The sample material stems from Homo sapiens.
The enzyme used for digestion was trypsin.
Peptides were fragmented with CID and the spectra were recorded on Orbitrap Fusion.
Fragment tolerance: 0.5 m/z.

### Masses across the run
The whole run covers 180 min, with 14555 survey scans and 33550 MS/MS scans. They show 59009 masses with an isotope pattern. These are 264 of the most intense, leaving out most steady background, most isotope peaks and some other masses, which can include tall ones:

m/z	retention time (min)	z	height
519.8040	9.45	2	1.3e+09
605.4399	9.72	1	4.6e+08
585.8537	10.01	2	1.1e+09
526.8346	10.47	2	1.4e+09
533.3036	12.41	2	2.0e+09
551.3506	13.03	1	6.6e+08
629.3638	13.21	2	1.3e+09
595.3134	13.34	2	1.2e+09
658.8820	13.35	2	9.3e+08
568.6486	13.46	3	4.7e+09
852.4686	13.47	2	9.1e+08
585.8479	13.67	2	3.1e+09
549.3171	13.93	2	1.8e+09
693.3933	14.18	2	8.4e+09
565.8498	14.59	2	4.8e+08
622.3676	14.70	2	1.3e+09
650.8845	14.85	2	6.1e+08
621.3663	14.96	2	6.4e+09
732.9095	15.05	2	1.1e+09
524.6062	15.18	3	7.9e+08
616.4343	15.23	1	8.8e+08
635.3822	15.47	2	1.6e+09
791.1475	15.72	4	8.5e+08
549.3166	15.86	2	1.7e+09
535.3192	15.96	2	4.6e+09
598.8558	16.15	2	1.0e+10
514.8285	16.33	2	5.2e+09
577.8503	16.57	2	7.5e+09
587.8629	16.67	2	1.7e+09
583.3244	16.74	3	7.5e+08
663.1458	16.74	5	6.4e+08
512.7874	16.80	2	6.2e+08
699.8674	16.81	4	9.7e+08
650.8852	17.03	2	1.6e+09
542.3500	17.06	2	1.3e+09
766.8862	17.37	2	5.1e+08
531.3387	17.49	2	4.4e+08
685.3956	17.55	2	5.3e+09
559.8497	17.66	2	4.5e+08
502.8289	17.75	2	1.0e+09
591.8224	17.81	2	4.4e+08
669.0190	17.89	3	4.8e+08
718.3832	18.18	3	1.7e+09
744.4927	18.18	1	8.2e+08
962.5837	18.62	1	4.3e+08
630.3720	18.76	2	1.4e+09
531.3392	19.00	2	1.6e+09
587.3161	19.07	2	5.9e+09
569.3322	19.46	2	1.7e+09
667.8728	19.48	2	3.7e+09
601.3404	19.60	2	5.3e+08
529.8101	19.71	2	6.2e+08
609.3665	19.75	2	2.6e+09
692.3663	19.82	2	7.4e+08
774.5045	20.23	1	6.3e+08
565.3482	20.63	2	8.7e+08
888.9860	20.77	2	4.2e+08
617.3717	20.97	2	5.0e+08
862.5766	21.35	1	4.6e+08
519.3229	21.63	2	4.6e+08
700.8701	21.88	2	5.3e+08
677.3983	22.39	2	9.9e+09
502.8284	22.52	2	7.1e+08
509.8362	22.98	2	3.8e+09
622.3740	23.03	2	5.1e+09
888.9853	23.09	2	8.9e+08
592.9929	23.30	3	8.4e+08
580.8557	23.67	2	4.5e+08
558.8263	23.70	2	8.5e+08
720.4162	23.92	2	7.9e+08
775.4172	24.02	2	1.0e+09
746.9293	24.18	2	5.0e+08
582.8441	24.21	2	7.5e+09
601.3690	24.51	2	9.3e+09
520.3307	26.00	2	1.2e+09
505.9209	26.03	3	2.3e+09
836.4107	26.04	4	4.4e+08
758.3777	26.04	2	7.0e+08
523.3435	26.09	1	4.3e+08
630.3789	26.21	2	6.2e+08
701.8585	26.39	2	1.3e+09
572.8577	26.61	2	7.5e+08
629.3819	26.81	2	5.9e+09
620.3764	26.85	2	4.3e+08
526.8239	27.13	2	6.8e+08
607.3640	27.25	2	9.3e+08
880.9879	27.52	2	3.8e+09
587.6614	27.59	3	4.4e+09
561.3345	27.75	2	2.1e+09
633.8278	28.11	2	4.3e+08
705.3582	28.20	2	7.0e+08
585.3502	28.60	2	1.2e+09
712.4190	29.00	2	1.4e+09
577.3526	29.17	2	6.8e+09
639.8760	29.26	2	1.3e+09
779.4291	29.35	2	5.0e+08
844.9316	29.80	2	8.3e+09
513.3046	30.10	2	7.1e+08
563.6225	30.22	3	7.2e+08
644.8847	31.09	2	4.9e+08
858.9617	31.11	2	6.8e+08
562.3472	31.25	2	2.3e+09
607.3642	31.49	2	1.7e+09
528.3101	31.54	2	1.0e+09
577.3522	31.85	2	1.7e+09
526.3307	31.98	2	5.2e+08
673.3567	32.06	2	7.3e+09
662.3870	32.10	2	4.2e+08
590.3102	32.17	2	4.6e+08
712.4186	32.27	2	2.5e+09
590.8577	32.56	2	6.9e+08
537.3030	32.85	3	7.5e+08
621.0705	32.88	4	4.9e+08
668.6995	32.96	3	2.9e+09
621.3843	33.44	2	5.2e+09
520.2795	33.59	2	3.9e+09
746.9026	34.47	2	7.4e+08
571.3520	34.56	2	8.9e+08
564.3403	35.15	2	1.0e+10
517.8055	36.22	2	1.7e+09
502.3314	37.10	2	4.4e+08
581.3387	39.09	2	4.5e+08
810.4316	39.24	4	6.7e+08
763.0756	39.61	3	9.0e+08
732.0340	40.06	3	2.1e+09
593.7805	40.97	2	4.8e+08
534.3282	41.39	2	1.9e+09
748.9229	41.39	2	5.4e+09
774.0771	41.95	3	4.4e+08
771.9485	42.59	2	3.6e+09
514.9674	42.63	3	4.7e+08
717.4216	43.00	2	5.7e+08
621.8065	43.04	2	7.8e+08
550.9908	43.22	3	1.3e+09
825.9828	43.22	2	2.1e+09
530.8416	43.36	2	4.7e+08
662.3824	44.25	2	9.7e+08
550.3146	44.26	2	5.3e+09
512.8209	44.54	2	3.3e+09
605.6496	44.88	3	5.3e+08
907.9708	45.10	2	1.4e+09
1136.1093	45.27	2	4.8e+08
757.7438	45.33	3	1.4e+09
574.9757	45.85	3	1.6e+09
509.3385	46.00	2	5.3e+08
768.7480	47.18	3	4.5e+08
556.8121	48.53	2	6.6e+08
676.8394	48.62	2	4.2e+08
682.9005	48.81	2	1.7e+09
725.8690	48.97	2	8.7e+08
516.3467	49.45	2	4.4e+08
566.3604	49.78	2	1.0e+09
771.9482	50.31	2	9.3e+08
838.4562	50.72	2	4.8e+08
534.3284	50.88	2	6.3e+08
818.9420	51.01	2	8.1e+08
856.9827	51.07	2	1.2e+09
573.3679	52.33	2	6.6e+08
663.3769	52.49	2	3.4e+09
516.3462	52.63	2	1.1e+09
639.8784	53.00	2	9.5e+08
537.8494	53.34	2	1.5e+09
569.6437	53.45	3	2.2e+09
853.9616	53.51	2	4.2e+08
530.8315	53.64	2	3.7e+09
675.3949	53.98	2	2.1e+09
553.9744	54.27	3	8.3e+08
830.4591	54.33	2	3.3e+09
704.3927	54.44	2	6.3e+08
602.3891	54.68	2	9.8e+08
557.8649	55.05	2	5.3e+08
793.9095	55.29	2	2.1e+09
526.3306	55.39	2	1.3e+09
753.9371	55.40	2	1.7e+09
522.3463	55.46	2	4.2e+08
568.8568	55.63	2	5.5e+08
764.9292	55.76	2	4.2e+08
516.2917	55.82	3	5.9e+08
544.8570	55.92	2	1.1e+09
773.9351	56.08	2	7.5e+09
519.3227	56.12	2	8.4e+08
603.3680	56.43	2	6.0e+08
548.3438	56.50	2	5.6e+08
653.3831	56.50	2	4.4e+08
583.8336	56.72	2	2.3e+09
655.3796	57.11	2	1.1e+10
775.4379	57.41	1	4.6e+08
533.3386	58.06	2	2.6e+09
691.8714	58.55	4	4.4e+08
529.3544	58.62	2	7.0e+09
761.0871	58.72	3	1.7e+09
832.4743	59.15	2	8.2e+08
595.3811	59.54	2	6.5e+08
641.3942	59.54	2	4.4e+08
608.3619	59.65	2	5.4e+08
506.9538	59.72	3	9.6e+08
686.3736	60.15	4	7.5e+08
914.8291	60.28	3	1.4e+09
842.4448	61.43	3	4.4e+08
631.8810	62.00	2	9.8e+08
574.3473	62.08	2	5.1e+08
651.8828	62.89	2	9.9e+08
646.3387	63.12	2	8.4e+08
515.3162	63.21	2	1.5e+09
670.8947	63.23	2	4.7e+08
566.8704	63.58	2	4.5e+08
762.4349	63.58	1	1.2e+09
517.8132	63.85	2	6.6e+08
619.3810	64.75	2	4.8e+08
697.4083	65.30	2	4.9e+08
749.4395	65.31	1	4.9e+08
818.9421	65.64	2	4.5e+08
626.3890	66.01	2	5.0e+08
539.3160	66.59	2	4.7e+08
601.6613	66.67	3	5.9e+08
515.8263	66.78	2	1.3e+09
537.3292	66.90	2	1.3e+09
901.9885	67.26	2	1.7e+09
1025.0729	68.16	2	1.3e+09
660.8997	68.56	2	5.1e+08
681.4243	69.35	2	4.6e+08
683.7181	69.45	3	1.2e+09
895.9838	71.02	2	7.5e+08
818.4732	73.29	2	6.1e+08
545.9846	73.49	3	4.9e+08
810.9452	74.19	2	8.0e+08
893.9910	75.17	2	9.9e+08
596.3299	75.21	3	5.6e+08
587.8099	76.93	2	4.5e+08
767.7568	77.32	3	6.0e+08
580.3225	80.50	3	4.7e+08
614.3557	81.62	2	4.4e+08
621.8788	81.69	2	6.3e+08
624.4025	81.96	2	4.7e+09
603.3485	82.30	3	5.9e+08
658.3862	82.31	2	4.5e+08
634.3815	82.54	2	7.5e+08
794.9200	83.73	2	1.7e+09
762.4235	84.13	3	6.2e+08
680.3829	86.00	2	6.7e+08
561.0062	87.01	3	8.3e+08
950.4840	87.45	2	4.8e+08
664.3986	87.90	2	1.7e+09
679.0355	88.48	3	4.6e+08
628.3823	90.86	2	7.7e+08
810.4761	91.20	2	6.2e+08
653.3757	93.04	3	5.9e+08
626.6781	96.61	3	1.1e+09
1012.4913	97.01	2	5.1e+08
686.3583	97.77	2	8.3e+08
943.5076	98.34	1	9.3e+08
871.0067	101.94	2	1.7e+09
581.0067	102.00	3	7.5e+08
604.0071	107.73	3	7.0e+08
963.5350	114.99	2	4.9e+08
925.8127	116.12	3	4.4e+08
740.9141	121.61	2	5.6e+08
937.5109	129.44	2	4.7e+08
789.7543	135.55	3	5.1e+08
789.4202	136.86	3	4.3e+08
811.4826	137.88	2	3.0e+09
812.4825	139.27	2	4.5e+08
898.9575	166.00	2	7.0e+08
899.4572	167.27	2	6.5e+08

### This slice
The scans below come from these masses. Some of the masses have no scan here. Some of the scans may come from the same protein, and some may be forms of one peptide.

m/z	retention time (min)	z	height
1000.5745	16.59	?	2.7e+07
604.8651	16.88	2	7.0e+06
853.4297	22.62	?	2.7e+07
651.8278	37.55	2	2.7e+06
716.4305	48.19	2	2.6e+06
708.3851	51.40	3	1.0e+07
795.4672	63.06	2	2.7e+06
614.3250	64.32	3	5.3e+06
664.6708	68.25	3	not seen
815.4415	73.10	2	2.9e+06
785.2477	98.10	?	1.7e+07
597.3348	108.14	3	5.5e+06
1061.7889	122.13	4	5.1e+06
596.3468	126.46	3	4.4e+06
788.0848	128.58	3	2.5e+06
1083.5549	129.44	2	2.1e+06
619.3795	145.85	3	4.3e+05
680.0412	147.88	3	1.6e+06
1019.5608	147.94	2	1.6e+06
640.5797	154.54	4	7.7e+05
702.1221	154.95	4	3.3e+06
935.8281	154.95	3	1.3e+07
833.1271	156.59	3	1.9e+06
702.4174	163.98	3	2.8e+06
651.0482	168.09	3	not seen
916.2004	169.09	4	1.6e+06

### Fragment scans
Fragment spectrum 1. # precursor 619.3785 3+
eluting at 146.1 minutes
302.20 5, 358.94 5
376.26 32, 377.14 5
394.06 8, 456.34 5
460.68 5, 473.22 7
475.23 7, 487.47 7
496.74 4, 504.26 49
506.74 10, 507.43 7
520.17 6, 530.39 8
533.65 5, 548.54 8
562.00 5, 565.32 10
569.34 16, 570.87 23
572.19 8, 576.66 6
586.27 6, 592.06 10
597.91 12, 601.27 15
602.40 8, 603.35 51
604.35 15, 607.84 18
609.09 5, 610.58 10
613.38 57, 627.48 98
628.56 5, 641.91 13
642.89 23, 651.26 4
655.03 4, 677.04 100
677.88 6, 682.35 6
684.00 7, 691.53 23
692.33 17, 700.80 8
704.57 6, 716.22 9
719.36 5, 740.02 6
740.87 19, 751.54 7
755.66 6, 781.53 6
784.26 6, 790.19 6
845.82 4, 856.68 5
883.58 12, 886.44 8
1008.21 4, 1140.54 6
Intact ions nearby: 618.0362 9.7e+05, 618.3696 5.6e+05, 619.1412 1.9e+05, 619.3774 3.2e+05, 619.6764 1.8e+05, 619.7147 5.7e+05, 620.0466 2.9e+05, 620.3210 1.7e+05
Candidates, best first:
#1 [TMT6plex]-LLGELQEQIVQK[TMT6plex] | 0.99
What each peak is: y3^2+ 302.20, y1 376.26, y1 M+1 377.14, b2 456.34, y2 504.26, b7^2+ 506.74, b8^2+ 570.87, y3 603.35, y3 M+1 604.35, y8^2+ 607.84, precursor-H2O^3+ 613.38, b9^2+ 627.48, b10^2+ 677.04, y10^2+ 700.80, y4 716.22, b11^2+ 740.87, b6 883.58, b8 1140.54

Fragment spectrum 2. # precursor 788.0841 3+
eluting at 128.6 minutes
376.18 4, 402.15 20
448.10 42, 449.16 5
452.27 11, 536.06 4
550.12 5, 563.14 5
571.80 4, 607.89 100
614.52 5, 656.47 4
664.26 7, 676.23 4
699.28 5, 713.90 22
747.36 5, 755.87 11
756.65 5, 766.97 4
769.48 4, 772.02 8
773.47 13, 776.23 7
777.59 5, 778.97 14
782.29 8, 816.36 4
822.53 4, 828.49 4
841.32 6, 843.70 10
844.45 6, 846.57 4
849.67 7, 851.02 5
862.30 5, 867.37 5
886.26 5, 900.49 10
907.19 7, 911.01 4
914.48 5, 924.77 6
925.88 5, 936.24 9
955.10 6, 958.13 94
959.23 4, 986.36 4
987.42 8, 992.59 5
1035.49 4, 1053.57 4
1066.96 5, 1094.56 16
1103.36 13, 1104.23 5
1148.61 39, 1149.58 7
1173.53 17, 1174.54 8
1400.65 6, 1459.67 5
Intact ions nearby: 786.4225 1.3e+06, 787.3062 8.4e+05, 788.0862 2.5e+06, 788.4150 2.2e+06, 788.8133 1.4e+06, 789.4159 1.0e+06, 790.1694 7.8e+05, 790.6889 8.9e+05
Candidates, best first: no reliable match

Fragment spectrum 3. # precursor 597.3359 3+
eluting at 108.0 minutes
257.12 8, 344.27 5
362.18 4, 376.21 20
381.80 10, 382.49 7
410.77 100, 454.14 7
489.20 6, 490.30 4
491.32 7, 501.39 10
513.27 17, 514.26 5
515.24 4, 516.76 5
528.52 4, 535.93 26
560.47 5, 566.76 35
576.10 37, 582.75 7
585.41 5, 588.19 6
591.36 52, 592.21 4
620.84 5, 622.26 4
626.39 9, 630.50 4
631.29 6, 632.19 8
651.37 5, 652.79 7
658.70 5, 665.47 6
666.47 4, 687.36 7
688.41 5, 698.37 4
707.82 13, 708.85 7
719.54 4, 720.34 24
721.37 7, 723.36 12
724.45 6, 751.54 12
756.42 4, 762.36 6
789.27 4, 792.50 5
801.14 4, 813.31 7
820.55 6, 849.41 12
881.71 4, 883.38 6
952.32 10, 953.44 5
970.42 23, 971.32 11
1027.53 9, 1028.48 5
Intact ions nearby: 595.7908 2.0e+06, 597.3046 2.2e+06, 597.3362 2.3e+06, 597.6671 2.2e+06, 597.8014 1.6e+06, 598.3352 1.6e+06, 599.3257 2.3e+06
Candidates, best first:
#1 [TMT6plex]-DLFDYSPPLHK[TMT6plex] | 0.99
What each peak is: y1 376.21, y5^2+ 410.77, y2 513.27, y2 M+1 514.26, y7^2+ 535.93, b8^2+ 582.75, precursor-H2O^3+ 591.36, y3 626.39, b10^2+ 707.82, b4 720.34, b4 M+1 721.37, y4 or y10^2+ 723.36, y5 820.55, b5 883.38, b6-H2O 952.32, b6-H2O M+1 953.44, b6 970.42, b6 M+1 971.32

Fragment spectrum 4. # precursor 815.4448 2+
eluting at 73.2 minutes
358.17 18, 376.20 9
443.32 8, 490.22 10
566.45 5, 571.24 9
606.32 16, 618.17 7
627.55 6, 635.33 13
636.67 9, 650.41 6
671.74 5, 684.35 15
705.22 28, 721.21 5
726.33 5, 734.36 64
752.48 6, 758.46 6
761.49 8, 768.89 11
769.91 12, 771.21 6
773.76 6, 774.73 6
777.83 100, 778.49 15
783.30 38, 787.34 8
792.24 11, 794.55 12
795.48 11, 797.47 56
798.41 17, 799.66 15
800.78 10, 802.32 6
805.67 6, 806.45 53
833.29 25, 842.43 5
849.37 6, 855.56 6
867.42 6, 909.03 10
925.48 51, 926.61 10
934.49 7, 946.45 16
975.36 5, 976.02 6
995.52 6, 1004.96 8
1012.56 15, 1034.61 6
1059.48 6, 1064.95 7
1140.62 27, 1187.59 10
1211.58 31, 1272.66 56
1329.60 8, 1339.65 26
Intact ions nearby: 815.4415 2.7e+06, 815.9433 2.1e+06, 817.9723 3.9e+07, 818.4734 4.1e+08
Candidates, best first: unidentified

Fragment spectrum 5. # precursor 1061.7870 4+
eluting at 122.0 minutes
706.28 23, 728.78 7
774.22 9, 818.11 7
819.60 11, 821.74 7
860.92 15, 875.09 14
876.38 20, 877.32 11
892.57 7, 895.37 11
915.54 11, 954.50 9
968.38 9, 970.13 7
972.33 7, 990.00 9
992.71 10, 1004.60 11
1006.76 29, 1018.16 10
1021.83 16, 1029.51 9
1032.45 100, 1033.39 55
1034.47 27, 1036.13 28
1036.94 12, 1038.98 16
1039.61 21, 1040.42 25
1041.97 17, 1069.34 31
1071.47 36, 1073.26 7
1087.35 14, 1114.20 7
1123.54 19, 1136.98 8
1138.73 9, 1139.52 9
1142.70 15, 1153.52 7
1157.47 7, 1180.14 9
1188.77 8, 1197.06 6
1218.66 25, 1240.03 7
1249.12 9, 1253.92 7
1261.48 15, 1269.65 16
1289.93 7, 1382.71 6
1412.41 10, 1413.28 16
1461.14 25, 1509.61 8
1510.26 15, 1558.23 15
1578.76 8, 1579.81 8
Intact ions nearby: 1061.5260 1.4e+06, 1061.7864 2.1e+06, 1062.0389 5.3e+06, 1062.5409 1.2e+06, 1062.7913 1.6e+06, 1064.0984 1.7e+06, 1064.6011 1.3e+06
Candidates, best first:
#1 [TMT6plex]-YGPQYGHPPPPPPPPEYGPHADSPVLMVYGLDQSK[TMT6plex] at M+1 | 0.30
#2 [TMT6plex]-YGPQ[Deamidated]YGHPPPPPPPPEYGPHADSPVLMVYGLDQSK[TMT6plex] | 0.10
Deamidation and a 13C precursor both add about 1 Da.
What each peak is (first sequence): y4 706.28, y5 819.60, y6 876.38, y6 M+1 877.32, b6 895.37, y26^3+ 1006.76, b7 1032.45, b7 M+1 1033.39, b27^3+ 1036.13, y27^3+ 1038.98, y7 1039.61, b17-H2O^2+ 1041.97, b28^3+ 1069.34, y28^3+ 1071.47, y8 1138.73, y19^2+ 1153.52, b31^3+ 1180.14, y9 1269.65, y10 1382.71, y24^2+ 1412.41, y25^2+ 1461.14, y26^2+ 1509.61, y27^2+ 1558.23, y12 1578.76, y12 M+1 1579.81

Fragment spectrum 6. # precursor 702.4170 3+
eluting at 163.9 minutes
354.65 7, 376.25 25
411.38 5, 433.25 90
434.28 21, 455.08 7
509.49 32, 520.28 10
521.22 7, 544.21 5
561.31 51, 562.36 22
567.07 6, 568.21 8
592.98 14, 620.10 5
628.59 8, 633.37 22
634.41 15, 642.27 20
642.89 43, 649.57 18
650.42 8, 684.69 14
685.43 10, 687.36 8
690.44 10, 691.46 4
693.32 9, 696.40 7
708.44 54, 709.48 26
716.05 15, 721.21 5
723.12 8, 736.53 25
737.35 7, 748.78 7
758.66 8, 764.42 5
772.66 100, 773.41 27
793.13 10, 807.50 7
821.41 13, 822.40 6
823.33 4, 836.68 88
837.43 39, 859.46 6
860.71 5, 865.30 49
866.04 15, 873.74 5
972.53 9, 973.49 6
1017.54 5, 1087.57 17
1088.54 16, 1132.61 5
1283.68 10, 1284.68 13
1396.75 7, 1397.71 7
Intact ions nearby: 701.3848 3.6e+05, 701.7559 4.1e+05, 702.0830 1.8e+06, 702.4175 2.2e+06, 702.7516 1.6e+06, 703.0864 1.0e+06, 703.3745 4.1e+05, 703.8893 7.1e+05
Candidates, best first:
#1 ILLGLGTPRPNPRSAEGK[TMT6plex] | 0.99
What each peak is: y1 376.25, y2 433.25, y2 M+1 434.28, b10^2+ or b15-H2O^3+ 509.49, y3 562.36, b11^2+ 567.07, y9^2+ 592.98, y4 633.37, b13^2+ 693.32, precursor-H2O^3+ 696.40, b15^2+ 772.66, b16^2+ 836.68, y6-NH3 859.46, b17^2+ 865.30, y8 1087.57, b11 1132.61

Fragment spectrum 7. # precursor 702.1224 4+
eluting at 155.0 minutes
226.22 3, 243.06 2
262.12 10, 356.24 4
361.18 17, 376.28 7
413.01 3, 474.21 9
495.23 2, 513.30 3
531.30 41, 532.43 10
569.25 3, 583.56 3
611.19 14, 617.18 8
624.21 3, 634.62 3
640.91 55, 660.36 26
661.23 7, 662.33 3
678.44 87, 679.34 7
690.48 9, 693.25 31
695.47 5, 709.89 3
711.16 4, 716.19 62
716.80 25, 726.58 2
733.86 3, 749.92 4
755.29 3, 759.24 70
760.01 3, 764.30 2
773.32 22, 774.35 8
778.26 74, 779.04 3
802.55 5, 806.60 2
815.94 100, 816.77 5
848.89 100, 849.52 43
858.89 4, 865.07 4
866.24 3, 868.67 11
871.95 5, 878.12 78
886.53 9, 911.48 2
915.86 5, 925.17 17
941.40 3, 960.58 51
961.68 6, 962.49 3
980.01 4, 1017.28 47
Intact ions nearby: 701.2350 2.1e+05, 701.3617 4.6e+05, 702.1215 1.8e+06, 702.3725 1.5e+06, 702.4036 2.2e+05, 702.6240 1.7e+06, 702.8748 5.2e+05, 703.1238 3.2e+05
Candidates, best first:
#1 [TMT6plex]-QGAPGQGGGGGLSHEDTLALLEGLVSR | 0.99
What each peak is: y2 262.12, y3 361.18, y4 474.21, y5-H2O 513.30, y5 531.30, y5 M+1 532.43, y6 660.36, y6 M+1 661.23, y7 773.32, y7 M+1 774.35, b17^2+ or y16-NH3^2+ 868.67, y8 886.53, a9 911.48, b18^2+ or y18-H2O^2+ 925.17, b19^2+ 960.58, b20^2+ 1017.28

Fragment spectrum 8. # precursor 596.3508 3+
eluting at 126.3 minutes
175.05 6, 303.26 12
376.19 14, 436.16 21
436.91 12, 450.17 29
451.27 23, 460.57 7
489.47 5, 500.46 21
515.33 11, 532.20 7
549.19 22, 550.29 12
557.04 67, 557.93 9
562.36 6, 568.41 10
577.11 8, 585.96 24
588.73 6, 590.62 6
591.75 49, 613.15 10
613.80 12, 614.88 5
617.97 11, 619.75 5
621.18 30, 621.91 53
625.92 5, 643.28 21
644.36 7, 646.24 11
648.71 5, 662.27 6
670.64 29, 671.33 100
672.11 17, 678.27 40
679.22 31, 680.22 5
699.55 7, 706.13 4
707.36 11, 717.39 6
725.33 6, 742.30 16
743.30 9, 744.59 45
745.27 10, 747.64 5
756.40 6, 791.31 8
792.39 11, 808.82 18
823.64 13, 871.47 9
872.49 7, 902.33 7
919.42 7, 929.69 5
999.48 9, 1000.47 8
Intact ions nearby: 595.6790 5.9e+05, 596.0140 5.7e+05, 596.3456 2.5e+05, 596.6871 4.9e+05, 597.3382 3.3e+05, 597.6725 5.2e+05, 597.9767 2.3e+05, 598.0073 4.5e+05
Candidates, best first: no peptide assigned

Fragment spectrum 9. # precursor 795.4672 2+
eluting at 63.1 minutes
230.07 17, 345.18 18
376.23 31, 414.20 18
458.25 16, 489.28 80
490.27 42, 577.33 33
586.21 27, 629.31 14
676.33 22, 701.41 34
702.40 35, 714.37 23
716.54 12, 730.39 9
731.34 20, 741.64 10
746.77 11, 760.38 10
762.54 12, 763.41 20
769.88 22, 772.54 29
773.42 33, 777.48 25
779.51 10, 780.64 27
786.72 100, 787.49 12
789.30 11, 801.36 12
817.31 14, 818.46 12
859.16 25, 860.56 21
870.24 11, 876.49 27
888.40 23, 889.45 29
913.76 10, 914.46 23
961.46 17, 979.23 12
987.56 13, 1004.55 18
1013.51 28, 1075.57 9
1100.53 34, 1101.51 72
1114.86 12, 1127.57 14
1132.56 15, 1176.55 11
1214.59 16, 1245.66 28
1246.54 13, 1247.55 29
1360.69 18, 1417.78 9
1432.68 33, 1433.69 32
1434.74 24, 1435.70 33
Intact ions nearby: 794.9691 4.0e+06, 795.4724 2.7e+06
Candidates, best first:
#1 [TMT6plex]-DLQQSLVNSK[TMT6plex] | 0.99
What each peak is: b1 345.18, y1 376.23, b2 458.25, y3 577.33, b3 586.21, y4 676.33, b4 714.37, precursor-H2O^2+ 786.72, b5 801.36, y6 876.49, b6 914.46, y7-NH3 987.56, y7 1004.55, b7 1013.51, b8 1127.57, y8 1132.56, b9 1214.59, y9 1245.66, y9 M+1 1246.54

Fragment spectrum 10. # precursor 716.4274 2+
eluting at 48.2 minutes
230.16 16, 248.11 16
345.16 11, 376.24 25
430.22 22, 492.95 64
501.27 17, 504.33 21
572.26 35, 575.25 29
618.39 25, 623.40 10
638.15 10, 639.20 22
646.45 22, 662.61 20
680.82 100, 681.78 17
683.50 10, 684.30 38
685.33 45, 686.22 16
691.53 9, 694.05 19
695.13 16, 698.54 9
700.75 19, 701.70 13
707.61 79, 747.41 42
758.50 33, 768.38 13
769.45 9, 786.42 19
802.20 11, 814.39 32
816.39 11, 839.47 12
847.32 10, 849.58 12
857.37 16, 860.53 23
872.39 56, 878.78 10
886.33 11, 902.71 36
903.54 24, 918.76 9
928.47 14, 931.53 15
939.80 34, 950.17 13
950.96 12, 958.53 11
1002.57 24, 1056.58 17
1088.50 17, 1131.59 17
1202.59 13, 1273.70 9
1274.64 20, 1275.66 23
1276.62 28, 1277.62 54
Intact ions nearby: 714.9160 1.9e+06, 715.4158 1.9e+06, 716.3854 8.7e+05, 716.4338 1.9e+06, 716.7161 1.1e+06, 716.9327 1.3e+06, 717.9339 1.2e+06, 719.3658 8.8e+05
Candidates, best first:
#1 [TMT6plex]-AEAALTAAQK[TMT6plex] | 0.90
What each peak is: y1 376.24, b2 430.22, y8-H2O^2+ 492.95, b3 501.27, y2 504.33, b4 572.26, y3 575.25, y4 646.45, b5 685.33, b5 M+1 686.22, precursor-H2O^2+ 707.61, y5 747.41, b6-H2O 768.38, b6 786.42, b7-H2O 839.47, b7 857.37, y6 860.53, b8 928.47, y7 931.53, y8 1002.57, b9 1056.58, y9 1131.59

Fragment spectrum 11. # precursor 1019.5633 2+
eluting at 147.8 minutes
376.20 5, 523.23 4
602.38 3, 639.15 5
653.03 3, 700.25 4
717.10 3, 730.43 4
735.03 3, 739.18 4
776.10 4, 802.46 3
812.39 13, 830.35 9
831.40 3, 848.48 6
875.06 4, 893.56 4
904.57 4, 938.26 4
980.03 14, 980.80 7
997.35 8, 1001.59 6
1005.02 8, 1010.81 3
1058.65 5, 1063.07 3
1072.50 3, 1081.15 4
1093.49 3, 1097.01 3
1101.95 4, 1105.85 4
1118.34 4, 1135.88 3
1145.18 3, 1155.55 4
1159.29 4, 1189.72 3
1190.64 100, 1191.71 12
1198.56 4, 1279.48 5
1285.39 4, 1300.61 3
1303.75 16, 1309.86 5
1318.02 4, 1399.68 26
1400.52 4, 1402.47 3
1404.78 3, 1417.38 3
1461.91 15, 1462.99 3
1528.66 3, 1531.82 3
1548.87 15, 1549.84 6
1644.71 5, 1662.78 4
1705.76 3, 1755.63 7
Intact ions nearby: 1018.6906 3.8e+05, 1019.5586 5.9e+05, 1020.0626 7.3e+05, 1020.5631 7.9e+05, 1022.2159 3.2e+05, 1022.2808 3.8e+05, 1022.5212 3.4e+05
Candidates, best first:
#1 C[Carbamidomethyl]ESISGTLPISYQLLK[TMT6plex] | 0.99
What each peak is: y1 376.20, y3 602.38, y4 730.43, b8-H2O 830.35, b8-H2O M+1 831.40, b8 848.48, y14^2+ 875.06, y5 893.56, b10 1058.65, y8 1190.64, y8 M+1 1191.71, y9 1303.75, y10 1404.78, y11 1461.91, y11 M+1 1462.99, y12 1548.87, b15-H2O 1644.71, b15 1662.78

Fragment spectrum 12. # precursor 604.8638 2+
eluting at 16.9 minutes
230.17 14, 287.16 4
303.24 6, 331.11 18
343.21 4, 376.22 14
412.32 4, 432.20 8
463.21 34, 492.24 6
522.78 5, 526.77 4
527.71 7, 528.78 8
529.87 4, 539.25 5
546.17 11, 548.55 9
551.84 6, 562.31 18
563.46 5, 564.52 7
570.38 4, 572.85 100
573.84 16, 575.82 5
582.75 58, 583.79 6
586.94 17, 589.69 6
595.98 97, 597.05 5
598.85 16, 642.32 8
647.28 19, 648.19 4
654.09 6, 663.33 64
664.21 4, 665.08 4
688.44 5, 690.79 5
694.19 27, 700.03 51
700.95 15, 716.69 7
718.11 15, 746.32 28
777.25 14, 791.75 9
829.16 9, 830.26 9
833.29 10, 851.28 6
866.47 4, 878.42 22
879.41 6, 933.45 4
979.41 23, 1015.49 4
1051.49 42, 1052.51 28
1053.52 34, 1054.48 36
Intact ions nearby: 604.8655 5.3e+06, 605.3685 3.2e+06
Candidates, best first:
#1 [TMT6plex]-TTNTVSK[TMT6plex] | 0.99
What each peak is: a1 303.24, b1 331.11, y1 376.22, b2 432.20, y2 463.21, b3 546.17, y3 562.31, y3 M+1 563.46, precursor-H2O^2+ 595.98, b4 647.28, b4 M+1 648.19, y4 663.33, y4 M+1 664.21, b5 746.32, y5 777.25, b6 833.29, y6 878.42, y6 M+1 879.41

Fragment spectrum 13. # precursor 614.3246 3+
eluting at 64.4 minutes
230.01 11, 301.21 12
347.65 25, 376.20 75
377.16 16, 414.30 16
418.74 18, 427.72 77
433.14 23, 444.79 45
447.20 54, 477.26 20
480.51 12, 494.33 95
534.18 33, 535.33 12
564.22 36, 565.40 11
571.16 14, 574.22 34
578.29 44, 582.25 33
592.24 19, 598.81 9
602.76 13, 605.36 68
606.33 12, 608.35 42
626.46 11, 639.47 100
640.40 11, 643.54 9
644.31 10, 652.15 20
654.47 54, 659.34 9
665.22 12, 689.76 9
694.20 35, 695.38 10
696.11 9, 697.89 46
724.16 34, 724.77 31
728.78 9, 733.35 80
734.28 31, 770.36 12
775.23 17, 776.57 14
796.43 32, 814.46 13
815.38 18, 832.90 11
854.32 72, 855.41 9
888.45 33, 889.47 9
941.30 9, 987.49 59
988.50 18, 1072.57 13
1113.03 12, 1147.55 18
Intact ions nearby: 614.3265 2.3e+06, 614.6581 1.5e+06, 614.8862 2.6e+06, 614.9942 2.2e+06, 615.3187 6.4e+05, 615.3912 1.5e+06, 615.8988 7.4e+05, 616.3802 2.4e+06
Candidates, best first:
#1 AHEILPNLVC[Carbamidomethyl]C[Carbamidomethyl]SAK[TMT6plex] | 0.99
What each peak is: y4^2+ 347.65, y1 376.20, y1 M+1 377.16, y5^2+ 427.72, b4-H2O 433.14, b8^2+ 444.79, y2 447.20, y6^2+ 477.26, b9^2+ 494.33, y3 534.18, y3 M+1 535.33, b5 564.22, b5 M+1 565.40, b10^2+ 574.22, precursor-H2O^3+ 608.35, y9^2+ 639.47, b11^2+ 654.47, y4 694.20, y4 M+1 695.38, y10^2+ 696.11, b12^2+ 697.89, b13^2+ 733.35, b7 775.23, y5 854.32, y5 M+1 855.41, b8 888.45, b8 M+1 889.47, b9 987.49, b9 M+1 988.50, b10 1147.55

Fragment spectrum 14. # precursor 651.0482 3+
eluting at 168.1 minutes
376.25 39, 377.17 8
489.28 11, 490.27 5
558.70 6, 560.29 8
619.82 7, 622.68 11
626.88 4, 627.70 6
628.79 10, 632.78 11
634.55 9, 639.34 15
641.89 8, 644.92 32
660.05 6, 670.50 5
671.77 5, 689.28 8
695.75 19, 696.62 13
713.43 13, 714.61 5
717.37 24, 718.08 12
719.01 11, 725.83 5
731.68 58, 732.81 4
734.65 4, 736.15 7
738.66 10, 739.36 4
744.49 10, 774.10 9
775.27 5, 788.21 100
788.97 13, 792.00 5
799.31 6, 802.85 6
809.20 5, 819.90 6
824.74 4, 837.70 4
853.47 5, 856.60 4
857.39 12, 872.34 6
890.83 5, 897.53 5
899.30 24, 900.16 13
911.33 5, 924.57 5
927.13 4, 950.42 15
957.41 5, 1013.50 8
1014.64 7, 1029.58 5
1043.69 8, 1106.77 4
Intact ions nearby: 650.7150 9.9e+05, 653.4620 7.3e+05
Candidates, best first:
#1 [TMT6plex]-QTNDVLLTFEALK[TMT6plex] at M+1 | 0.90
What each peak is: y1 376.25, y1 M+1 377.17, y2 489.28, y3 560.29, precursor-H2O^3+ 644.92, b10^2+ 695.75, b11^2+ 731.68, b12^2+ 788.21, b7 1013.50

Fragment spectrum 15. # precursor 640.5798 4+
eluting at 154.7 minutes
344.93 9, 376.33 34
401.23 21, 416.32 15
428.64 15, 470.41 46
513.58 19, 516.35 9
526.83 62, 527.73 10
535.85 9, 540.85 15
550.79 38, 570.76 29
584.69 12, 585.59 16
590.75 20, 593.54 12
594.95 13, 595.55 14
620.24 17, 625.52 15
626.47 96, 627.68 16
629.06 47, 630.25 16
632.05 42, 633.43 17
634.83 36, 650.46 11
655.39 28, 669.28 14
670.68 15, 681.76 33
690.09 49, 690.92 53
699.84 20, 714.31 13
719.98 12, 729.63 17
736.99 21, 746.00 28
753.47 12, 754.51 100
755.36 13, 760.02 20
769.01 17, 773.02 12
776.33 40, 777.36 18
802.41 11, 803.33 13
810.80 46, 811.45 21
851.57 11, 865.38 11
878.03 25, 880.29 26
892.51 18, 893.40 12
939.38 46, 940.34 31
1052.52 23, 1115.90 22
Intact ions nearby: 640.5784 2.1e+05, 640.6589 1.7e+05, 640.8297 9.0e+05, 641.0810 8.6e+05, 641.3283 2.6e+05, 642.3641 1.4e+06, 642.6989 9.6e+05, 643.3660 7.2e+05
Candidates, best first: none found

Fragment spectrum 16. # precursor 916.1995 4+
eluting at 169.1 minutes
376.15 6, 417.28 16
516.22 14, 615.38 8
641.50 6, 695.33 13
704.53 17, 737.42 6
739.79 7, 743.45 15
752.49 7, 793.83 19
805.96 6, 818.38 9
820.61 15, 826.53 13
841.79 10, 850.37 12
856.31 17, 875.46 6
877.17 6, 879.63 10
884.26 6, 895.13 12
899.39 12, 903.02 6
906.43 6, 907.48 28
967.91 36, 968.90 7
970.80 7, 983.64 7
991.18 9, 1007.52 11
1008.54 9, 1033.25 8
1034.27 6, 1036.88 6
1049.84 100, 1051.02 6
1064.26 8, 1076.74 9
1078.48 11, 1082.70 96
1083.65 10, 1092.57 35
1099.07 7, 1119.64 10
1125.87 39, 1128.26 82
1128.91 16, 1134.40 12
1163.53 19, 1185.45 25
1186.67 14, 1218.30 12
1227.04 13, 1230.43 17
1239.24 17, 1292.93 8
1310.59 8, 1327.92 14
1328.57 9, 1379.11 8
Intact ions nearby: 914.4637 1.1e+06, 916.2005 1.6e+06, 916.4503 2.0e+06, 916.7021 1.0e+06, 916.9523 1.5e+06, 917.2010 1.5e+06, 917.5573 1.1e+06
Candidates, best first:
#1 [TMT6plex]-FTYDQDGEPIQTFHFQAPTMATYQVVELR | 0.99
What each peak is: y3 417.28, y4 516.22, y5 615.38, b3 641.50, y12^2+ 704.53, y13^2+ 739.79, y6 743.45, y21^3+ 826.53, b5 884.26, y7 906.43, y8 1007.52, y9 1078.48, b16^2+ 1092.57, b17^2+ 1128.26, y19^2+ 1134.40, b8 1185.45, b19^2+ 1227.04, y21^2+ 1239.24, b20^2+ 1292.93, y11 1310.59, b21^2+ 1327.92

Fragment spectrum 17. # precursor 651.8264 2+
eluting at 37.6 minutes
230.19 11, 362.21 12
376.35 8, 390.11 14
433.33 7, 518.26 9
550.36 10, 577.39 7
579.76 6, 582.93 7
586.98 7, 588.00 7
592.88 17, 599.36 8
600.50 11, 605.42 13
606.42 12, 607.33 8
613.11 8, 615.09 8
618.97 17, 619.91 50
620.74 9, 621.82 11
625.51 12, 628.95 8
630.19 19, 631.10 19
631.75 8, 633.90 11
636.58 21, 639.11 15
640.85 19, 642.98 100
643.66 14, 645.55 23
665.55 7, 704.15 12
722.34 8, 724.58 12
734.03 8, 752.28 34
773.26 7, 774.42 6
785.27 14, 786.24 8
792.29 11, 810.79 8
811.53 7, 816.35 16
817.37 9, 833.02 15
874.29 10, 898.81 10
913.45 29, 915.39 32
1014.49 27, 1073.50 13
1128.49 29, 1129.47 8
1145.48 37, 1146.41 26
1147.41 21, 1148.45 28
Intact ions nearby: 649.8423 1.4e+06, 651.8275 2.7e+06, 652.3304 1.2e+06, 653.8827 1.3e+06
Candidates, best first:
#1 [TMT6plex]-C[Carbamidomethyl]GASFYVNR | 0.99
What each peak is: a1 362.21, b1 390.11, b3 518.26, precursor-H2O^2+ 642.98, b5 752.28, y6 785.27, y6 M+1 786.24, y8 913.45, b6 915.39, b7 1014.49, b8 1128.49, b8 M+1 1129.47

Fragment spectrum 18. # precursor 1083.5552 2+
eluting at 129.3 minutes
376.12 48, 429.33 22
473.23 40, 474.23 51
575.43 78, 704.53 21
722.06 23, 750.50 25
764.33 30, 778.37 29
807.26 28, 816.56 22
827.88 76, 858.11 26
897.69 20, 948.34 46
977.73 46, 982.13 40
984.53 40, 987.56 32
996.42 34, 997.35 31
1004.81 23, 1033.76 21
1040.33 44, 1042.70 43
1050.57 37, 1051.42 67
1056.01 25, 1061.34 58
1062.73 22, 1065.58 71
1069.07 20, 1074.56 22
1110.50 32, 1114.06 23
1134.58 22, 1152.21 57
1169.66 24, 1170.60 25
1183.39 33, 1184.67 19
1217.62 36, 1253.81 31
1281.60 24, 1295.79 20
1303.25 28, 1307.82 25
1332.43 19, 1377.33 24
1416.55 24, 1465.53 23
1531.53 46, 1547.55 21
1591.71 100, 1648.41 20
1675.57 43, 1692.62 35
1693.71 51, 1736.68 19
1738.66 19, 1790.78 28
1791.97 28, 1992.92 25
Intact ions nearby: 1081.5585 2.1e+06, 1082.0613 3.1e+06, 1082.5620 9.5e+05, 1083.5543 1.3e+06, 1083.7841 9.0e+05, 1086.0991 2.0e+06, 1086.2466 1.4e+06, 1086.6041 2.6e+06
Candidates, best first:
#1 [TMT6plex]-LMTPWEESNVMQDK[TMT6plex] | 0.99
What each peak is: y1 376.12, b2 474.23, b3 575.43, y4 750.50, b6 987.56, y7 1050.57, precursor-H2O^2+ 1074.56, b10 1416.55, b11 1547.55, y11 1591.71, b12 1675.57, y12 1692.62, b13 1790.78, b13 M+1 1791.97

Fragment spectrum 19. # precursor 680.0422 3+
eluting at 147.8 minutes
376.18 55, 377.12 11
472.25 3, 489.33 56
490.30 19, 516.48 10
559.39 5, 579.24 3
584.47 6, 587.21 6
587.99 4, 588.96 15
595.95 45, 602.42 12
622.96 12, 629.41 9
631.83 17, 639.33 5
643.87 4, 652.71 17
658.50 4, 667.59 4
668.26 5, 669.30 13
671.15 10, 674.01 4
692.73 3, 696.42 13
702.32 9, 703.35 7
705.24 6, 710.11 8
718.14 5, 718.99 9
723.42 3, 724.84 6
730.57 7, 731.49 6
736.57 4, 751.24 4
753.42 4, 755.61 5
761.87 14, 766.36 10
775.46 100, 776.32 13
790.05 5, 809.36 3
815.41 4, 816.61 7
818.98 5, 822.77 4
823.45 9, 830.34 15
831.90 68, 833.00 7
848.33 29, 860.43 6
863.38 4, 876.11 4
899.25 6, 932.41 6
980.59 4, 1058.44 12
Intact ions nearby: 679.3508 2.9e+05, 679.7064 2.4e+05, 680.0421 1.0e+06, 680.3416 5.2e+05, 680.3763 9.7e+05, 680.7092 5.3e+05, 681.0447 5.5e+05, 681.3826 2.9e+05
The same neutral mass as scan 11, in a different charge state and at about the same time. Recurring here: that scan's b8, b10, y1, y3 and y4.
Candidates, best first:
#1 C[Carbamidomethyl]ESISGTLPISYQLLK[TMT6plex] | 0.99
What each peak is: y1 376.18, y2 489.33, y2 M+1 490.30, y8^2+ 595.95, y3 602.42, y9^2+ 652.71, b13^2+ 718.99, y4 730.57, b14^2+ or y12^2+ 775.46, b8-H2O 830.34, b15^2+ or y13^2+ 831.90, b8 848.33, y6 980.59, b10 1058.44

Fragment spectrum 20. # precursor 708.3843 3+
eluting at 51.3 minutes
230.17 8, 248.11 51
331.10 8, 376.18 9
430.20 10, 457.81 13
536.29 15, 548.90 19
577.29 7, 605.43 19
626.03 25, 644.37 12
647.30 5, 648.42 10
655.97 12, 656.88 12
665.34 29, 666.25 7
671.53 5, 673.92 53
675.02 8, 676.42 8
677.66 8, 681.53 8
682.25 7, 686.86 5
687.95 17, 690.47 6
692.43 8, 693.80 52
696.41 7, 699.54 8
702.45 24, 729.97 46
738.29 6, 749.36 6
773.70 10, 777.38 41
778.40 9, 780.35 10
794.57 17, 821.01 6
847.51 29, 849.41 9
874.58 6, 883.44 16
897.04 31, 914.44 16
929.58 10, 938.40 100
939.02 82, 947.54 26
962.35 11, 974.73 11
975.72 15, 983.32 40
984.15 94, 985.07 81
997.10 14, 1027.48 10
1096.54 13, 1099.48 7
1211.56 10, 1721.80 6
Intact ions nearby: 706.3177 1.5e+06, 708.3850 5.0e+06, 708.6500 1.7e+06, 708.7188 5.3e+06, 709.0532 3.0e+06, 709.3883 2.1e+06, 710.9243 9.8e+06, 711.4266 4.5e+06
Candidates, best first:
#1 [TMT6plex]-GNNFN[Deamidated]HISPIPPVPHPR | 0.55
#2 [TMT6plex]-GN[Deamidated]NFNHISPIPPVPHPR | 0.20
#3 [TMT6plex]-GNN[Deamidated]FNHISPIPPVPHPR | 0.15
The peaks do not settle the modification site.
What each peak is (first sequence): b6^2+ 457.81, y10^2+ or b8-H2O^2+ 548.90, y5 or y11^2+ 605.43, b4-H2O 644.37, y12^2+ 673.92, y6 702.45, a5 749.36, b5 777.38, b5 M+1 778.40, b14-H2O^2+ or b14-NH3^2+ 849.41, b6 914.44, b7 1027.48, y10 or b8-H2O 1096.54, b9 1211.56

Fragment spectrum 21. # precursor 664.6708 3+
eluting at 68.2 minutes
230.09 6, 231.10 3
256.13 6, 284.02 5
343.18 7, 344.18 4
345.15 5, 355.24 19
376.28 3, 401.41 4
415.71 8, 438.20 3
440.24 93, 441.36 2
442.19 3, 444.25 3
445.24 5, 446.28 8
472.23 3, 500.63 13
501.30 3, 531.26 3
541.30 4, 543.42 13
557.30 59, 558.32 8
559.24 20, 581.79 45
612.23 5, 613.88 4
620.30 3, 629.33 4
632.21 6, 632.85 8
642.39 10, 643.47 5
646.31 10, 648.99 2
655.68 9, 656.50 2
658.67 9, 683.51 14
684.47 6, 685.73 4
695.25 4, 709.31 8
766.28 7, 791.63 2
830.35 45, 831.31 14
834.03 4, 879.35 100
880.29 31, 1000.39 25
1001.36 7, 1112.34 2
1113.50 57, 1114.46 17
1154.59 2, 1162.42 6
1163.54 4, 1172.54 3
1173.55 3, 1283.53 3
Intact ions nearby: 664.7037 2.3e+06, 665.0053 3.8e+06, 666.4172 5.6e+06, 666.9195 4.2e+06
Candidates, best first:
#1 [TMT6plex]-EGPP[Oxidation]GFP[Oxidation]GLP[Oxidation]GPP[Oxidation]GPP[Oxidation]GR | 0.65
What each peak is: y3 345.15, y7^2+ 355.24, b6^2+ 415.71, y9^2+ 440.24, y4 442.19, b8^2+ 500.63, b9^2+ 557.30, y12^2+ 581.79, y6 612.23, b10^2+ 613.88, b11^2+ 642.39, y13-H2O^2+ 646.31, y13^2+ 655.68, precursor-H2O^3+ 658.67, y14^2+ or b5 683.51, y7 709.31, y8 766.28, b6 830.35, b6 M+1 831.31, y9 879.35, y9 M+1 880.29, b8 1000.39, b8 M+1 1001.36, b9 1113.50, b9 M+1 1114.46, b11 1283.53

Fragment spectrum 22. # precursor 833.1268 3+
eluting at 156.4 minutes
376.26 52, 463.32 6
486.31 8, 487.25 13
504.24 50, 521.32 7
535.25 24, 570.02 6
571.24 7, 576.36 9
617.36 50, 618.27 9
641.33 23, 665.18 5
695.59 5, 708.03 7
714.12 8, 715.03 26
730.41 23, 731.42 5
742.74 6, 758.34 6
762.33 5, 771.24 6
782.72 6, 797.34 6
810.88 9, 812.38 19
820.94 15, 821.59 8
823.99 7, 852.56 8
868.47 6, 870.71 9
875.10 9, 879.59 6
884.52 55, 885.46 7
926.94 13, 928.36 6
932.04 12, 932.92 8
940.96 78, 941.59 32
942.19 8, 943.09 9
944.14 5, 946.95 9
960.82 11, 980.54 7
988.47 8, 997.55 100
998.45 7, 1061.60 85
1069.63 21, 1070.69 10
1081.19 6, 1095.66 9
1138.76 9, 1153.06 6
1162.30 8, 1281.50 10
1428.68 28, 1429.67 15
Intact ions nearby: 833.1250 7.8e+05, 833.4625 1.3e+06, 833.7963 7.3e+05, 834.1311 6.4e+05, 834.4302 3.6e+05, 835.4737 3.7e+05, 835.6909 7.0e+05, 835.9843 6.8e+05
Candidates, best first:
#1 C[Carbamidomethyl]TIQVTHLAQEFPEIIIQK[TMT6plex] | 0.99
What each peak is: y1 376.26, y2-H2O 486.31, y2-NH3 or y6^2+ 487.25, y2 504.24, y7^2+ 535.25, y3 617.36, y3 M+1 618.27, b11^2+ 641.33, b12^2+ 715.03, y4 730.41, y4 M+1 731.42, a7 812.38, y12-NH3^2+ or y12-H2O^2+ 820.94, b15^2+ 884.52, b16-H2O^2+ 932.04, b16^2+ 940.96, b17-H2O^2+ 988.47, b17^2+ 997.55, b18^2+ 1061.60, y7 1069.63, y7 M+1 1070.69, b11 1281.50, b12 1428.68, b12 M+1 1429.67

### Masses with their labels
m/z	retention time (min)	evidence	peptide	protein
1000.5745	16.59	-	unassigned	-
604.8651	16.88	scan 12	[TMT6plex]-TTNTVSK[TMT6plex]	PRKCB
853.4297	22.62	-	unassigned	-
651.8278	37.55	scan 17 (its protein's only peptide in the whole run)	[TMT6plex]-C[Carbamidomethyl]GASFYVNR	SUN1 (or a close relative) (rests on one peptide)
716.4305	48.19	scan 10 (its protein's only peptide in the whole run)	[TMT6plex]-AEAALTAAQK[TMT6plex]	JPH3 (rests on one peptide)
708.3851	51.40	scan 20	[TMT6plex]-GNNFN[Deamidated]HISPIPPVPHPR (site uncertain)	PALMD
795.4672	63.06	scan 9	[TMT6plex]-DLQQSLVNSK[TMT6plex]	AKAP9
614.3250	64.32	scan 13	AHEILPNLVC[Carbamidomethyl]C[Carbamidomethyl]SAK[TMT6plex]	CCT8
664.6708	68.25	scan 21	[TMT6plex]-EGPP[Oxidation]GFP[Oxidation]GLP[Oxidation]GPP[Oxidation]GPP[Oxidation]GR (uncertain)	COL18A1, if the peptide is right
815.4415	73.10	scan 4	unassigned	-
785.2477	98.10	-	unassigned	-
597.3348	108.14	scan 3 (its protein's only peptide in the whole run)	[TMT6plex]-DLFDYSPPLHK[TMT6plex]	BCLAF1 (rests on one peptide)
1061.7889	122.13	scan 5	[TMT6plex]-YGPQYGHPPPPPPPPEYGPHADSPVLMVYGLDQSK[TMT6plex] at M+1 (only a guess)	HNRNPL, if the peptide is right
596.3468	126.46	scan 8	unassigned	-
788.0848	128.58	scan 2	unassigned	-
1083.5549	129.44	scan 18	[TMT6plex]-LMTPWEESNVMQDK[TMT6plex]	PALMD
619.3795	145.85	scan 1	[TMT6plex]-LLGELQEQIVQK[TMT6plex]	AKAP9
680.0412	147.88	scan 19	C[Carbamidomethyl]ESISGTLPISYQLLK[TMT6plex]	PECAM1
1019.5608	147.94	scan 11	C[Carbamidomethyl]ESISGTLPISYQLLK[TMT6plex]	PECAM1
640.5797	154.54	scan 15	unassigned	-
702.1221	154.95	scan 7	[TMT6plex]-QGAPGQGGGGGLSHEDTLALLEGLVSR	SUN2
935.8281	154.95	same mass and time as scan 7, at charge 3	[TMT6plex]-QGAPGQGGGGGLSHEDTLALLEGLVSR	SUN2
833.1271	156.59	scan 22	C[Carbamidomethyl]TIQVTHLAQEFPEIIIQK[TMT6plex]	PECAM1
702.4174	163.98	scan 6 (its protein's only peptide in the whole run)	ILLGLGTPRPNPRSAEGK[TMT6plex]	TSC2 (rests on one peptide)
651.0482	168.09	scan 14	[TMT6plex]-QTNDVLLTFEALK[TMT6plex] at M+1	DCAF1
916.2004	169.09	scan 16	[TMT6plex]-FTYDQDGEPIQTFHFQAPTMATYQVVELR	SUN2

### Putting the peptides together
- Scans 1 and 9: 2 peptides of A-kinase anchor protein 9 (AKAP9, Q99996). These scans cover residues 358-369 and 704-713 of its 3907 residues.
- Scans 7 and 16: 2 peptides of SUN domain-containing protein 2 (SUN2, Q9UH99). These scans cover residues 312-338 and 665-693 of its 717 residues.
- Scans 11, 19 and 22: 2 peptides of Platelet endothelial cell adhesion molecule (PECAM1, P16284). These scans cover residues 256-274 and 431-446 of its 738 residues.
- Scans 18 and 20: 2 peptides of Palmdelphin (PALMD, Q9NP74). These scans cover residues 314-330 and 347-360 of its 551 residues.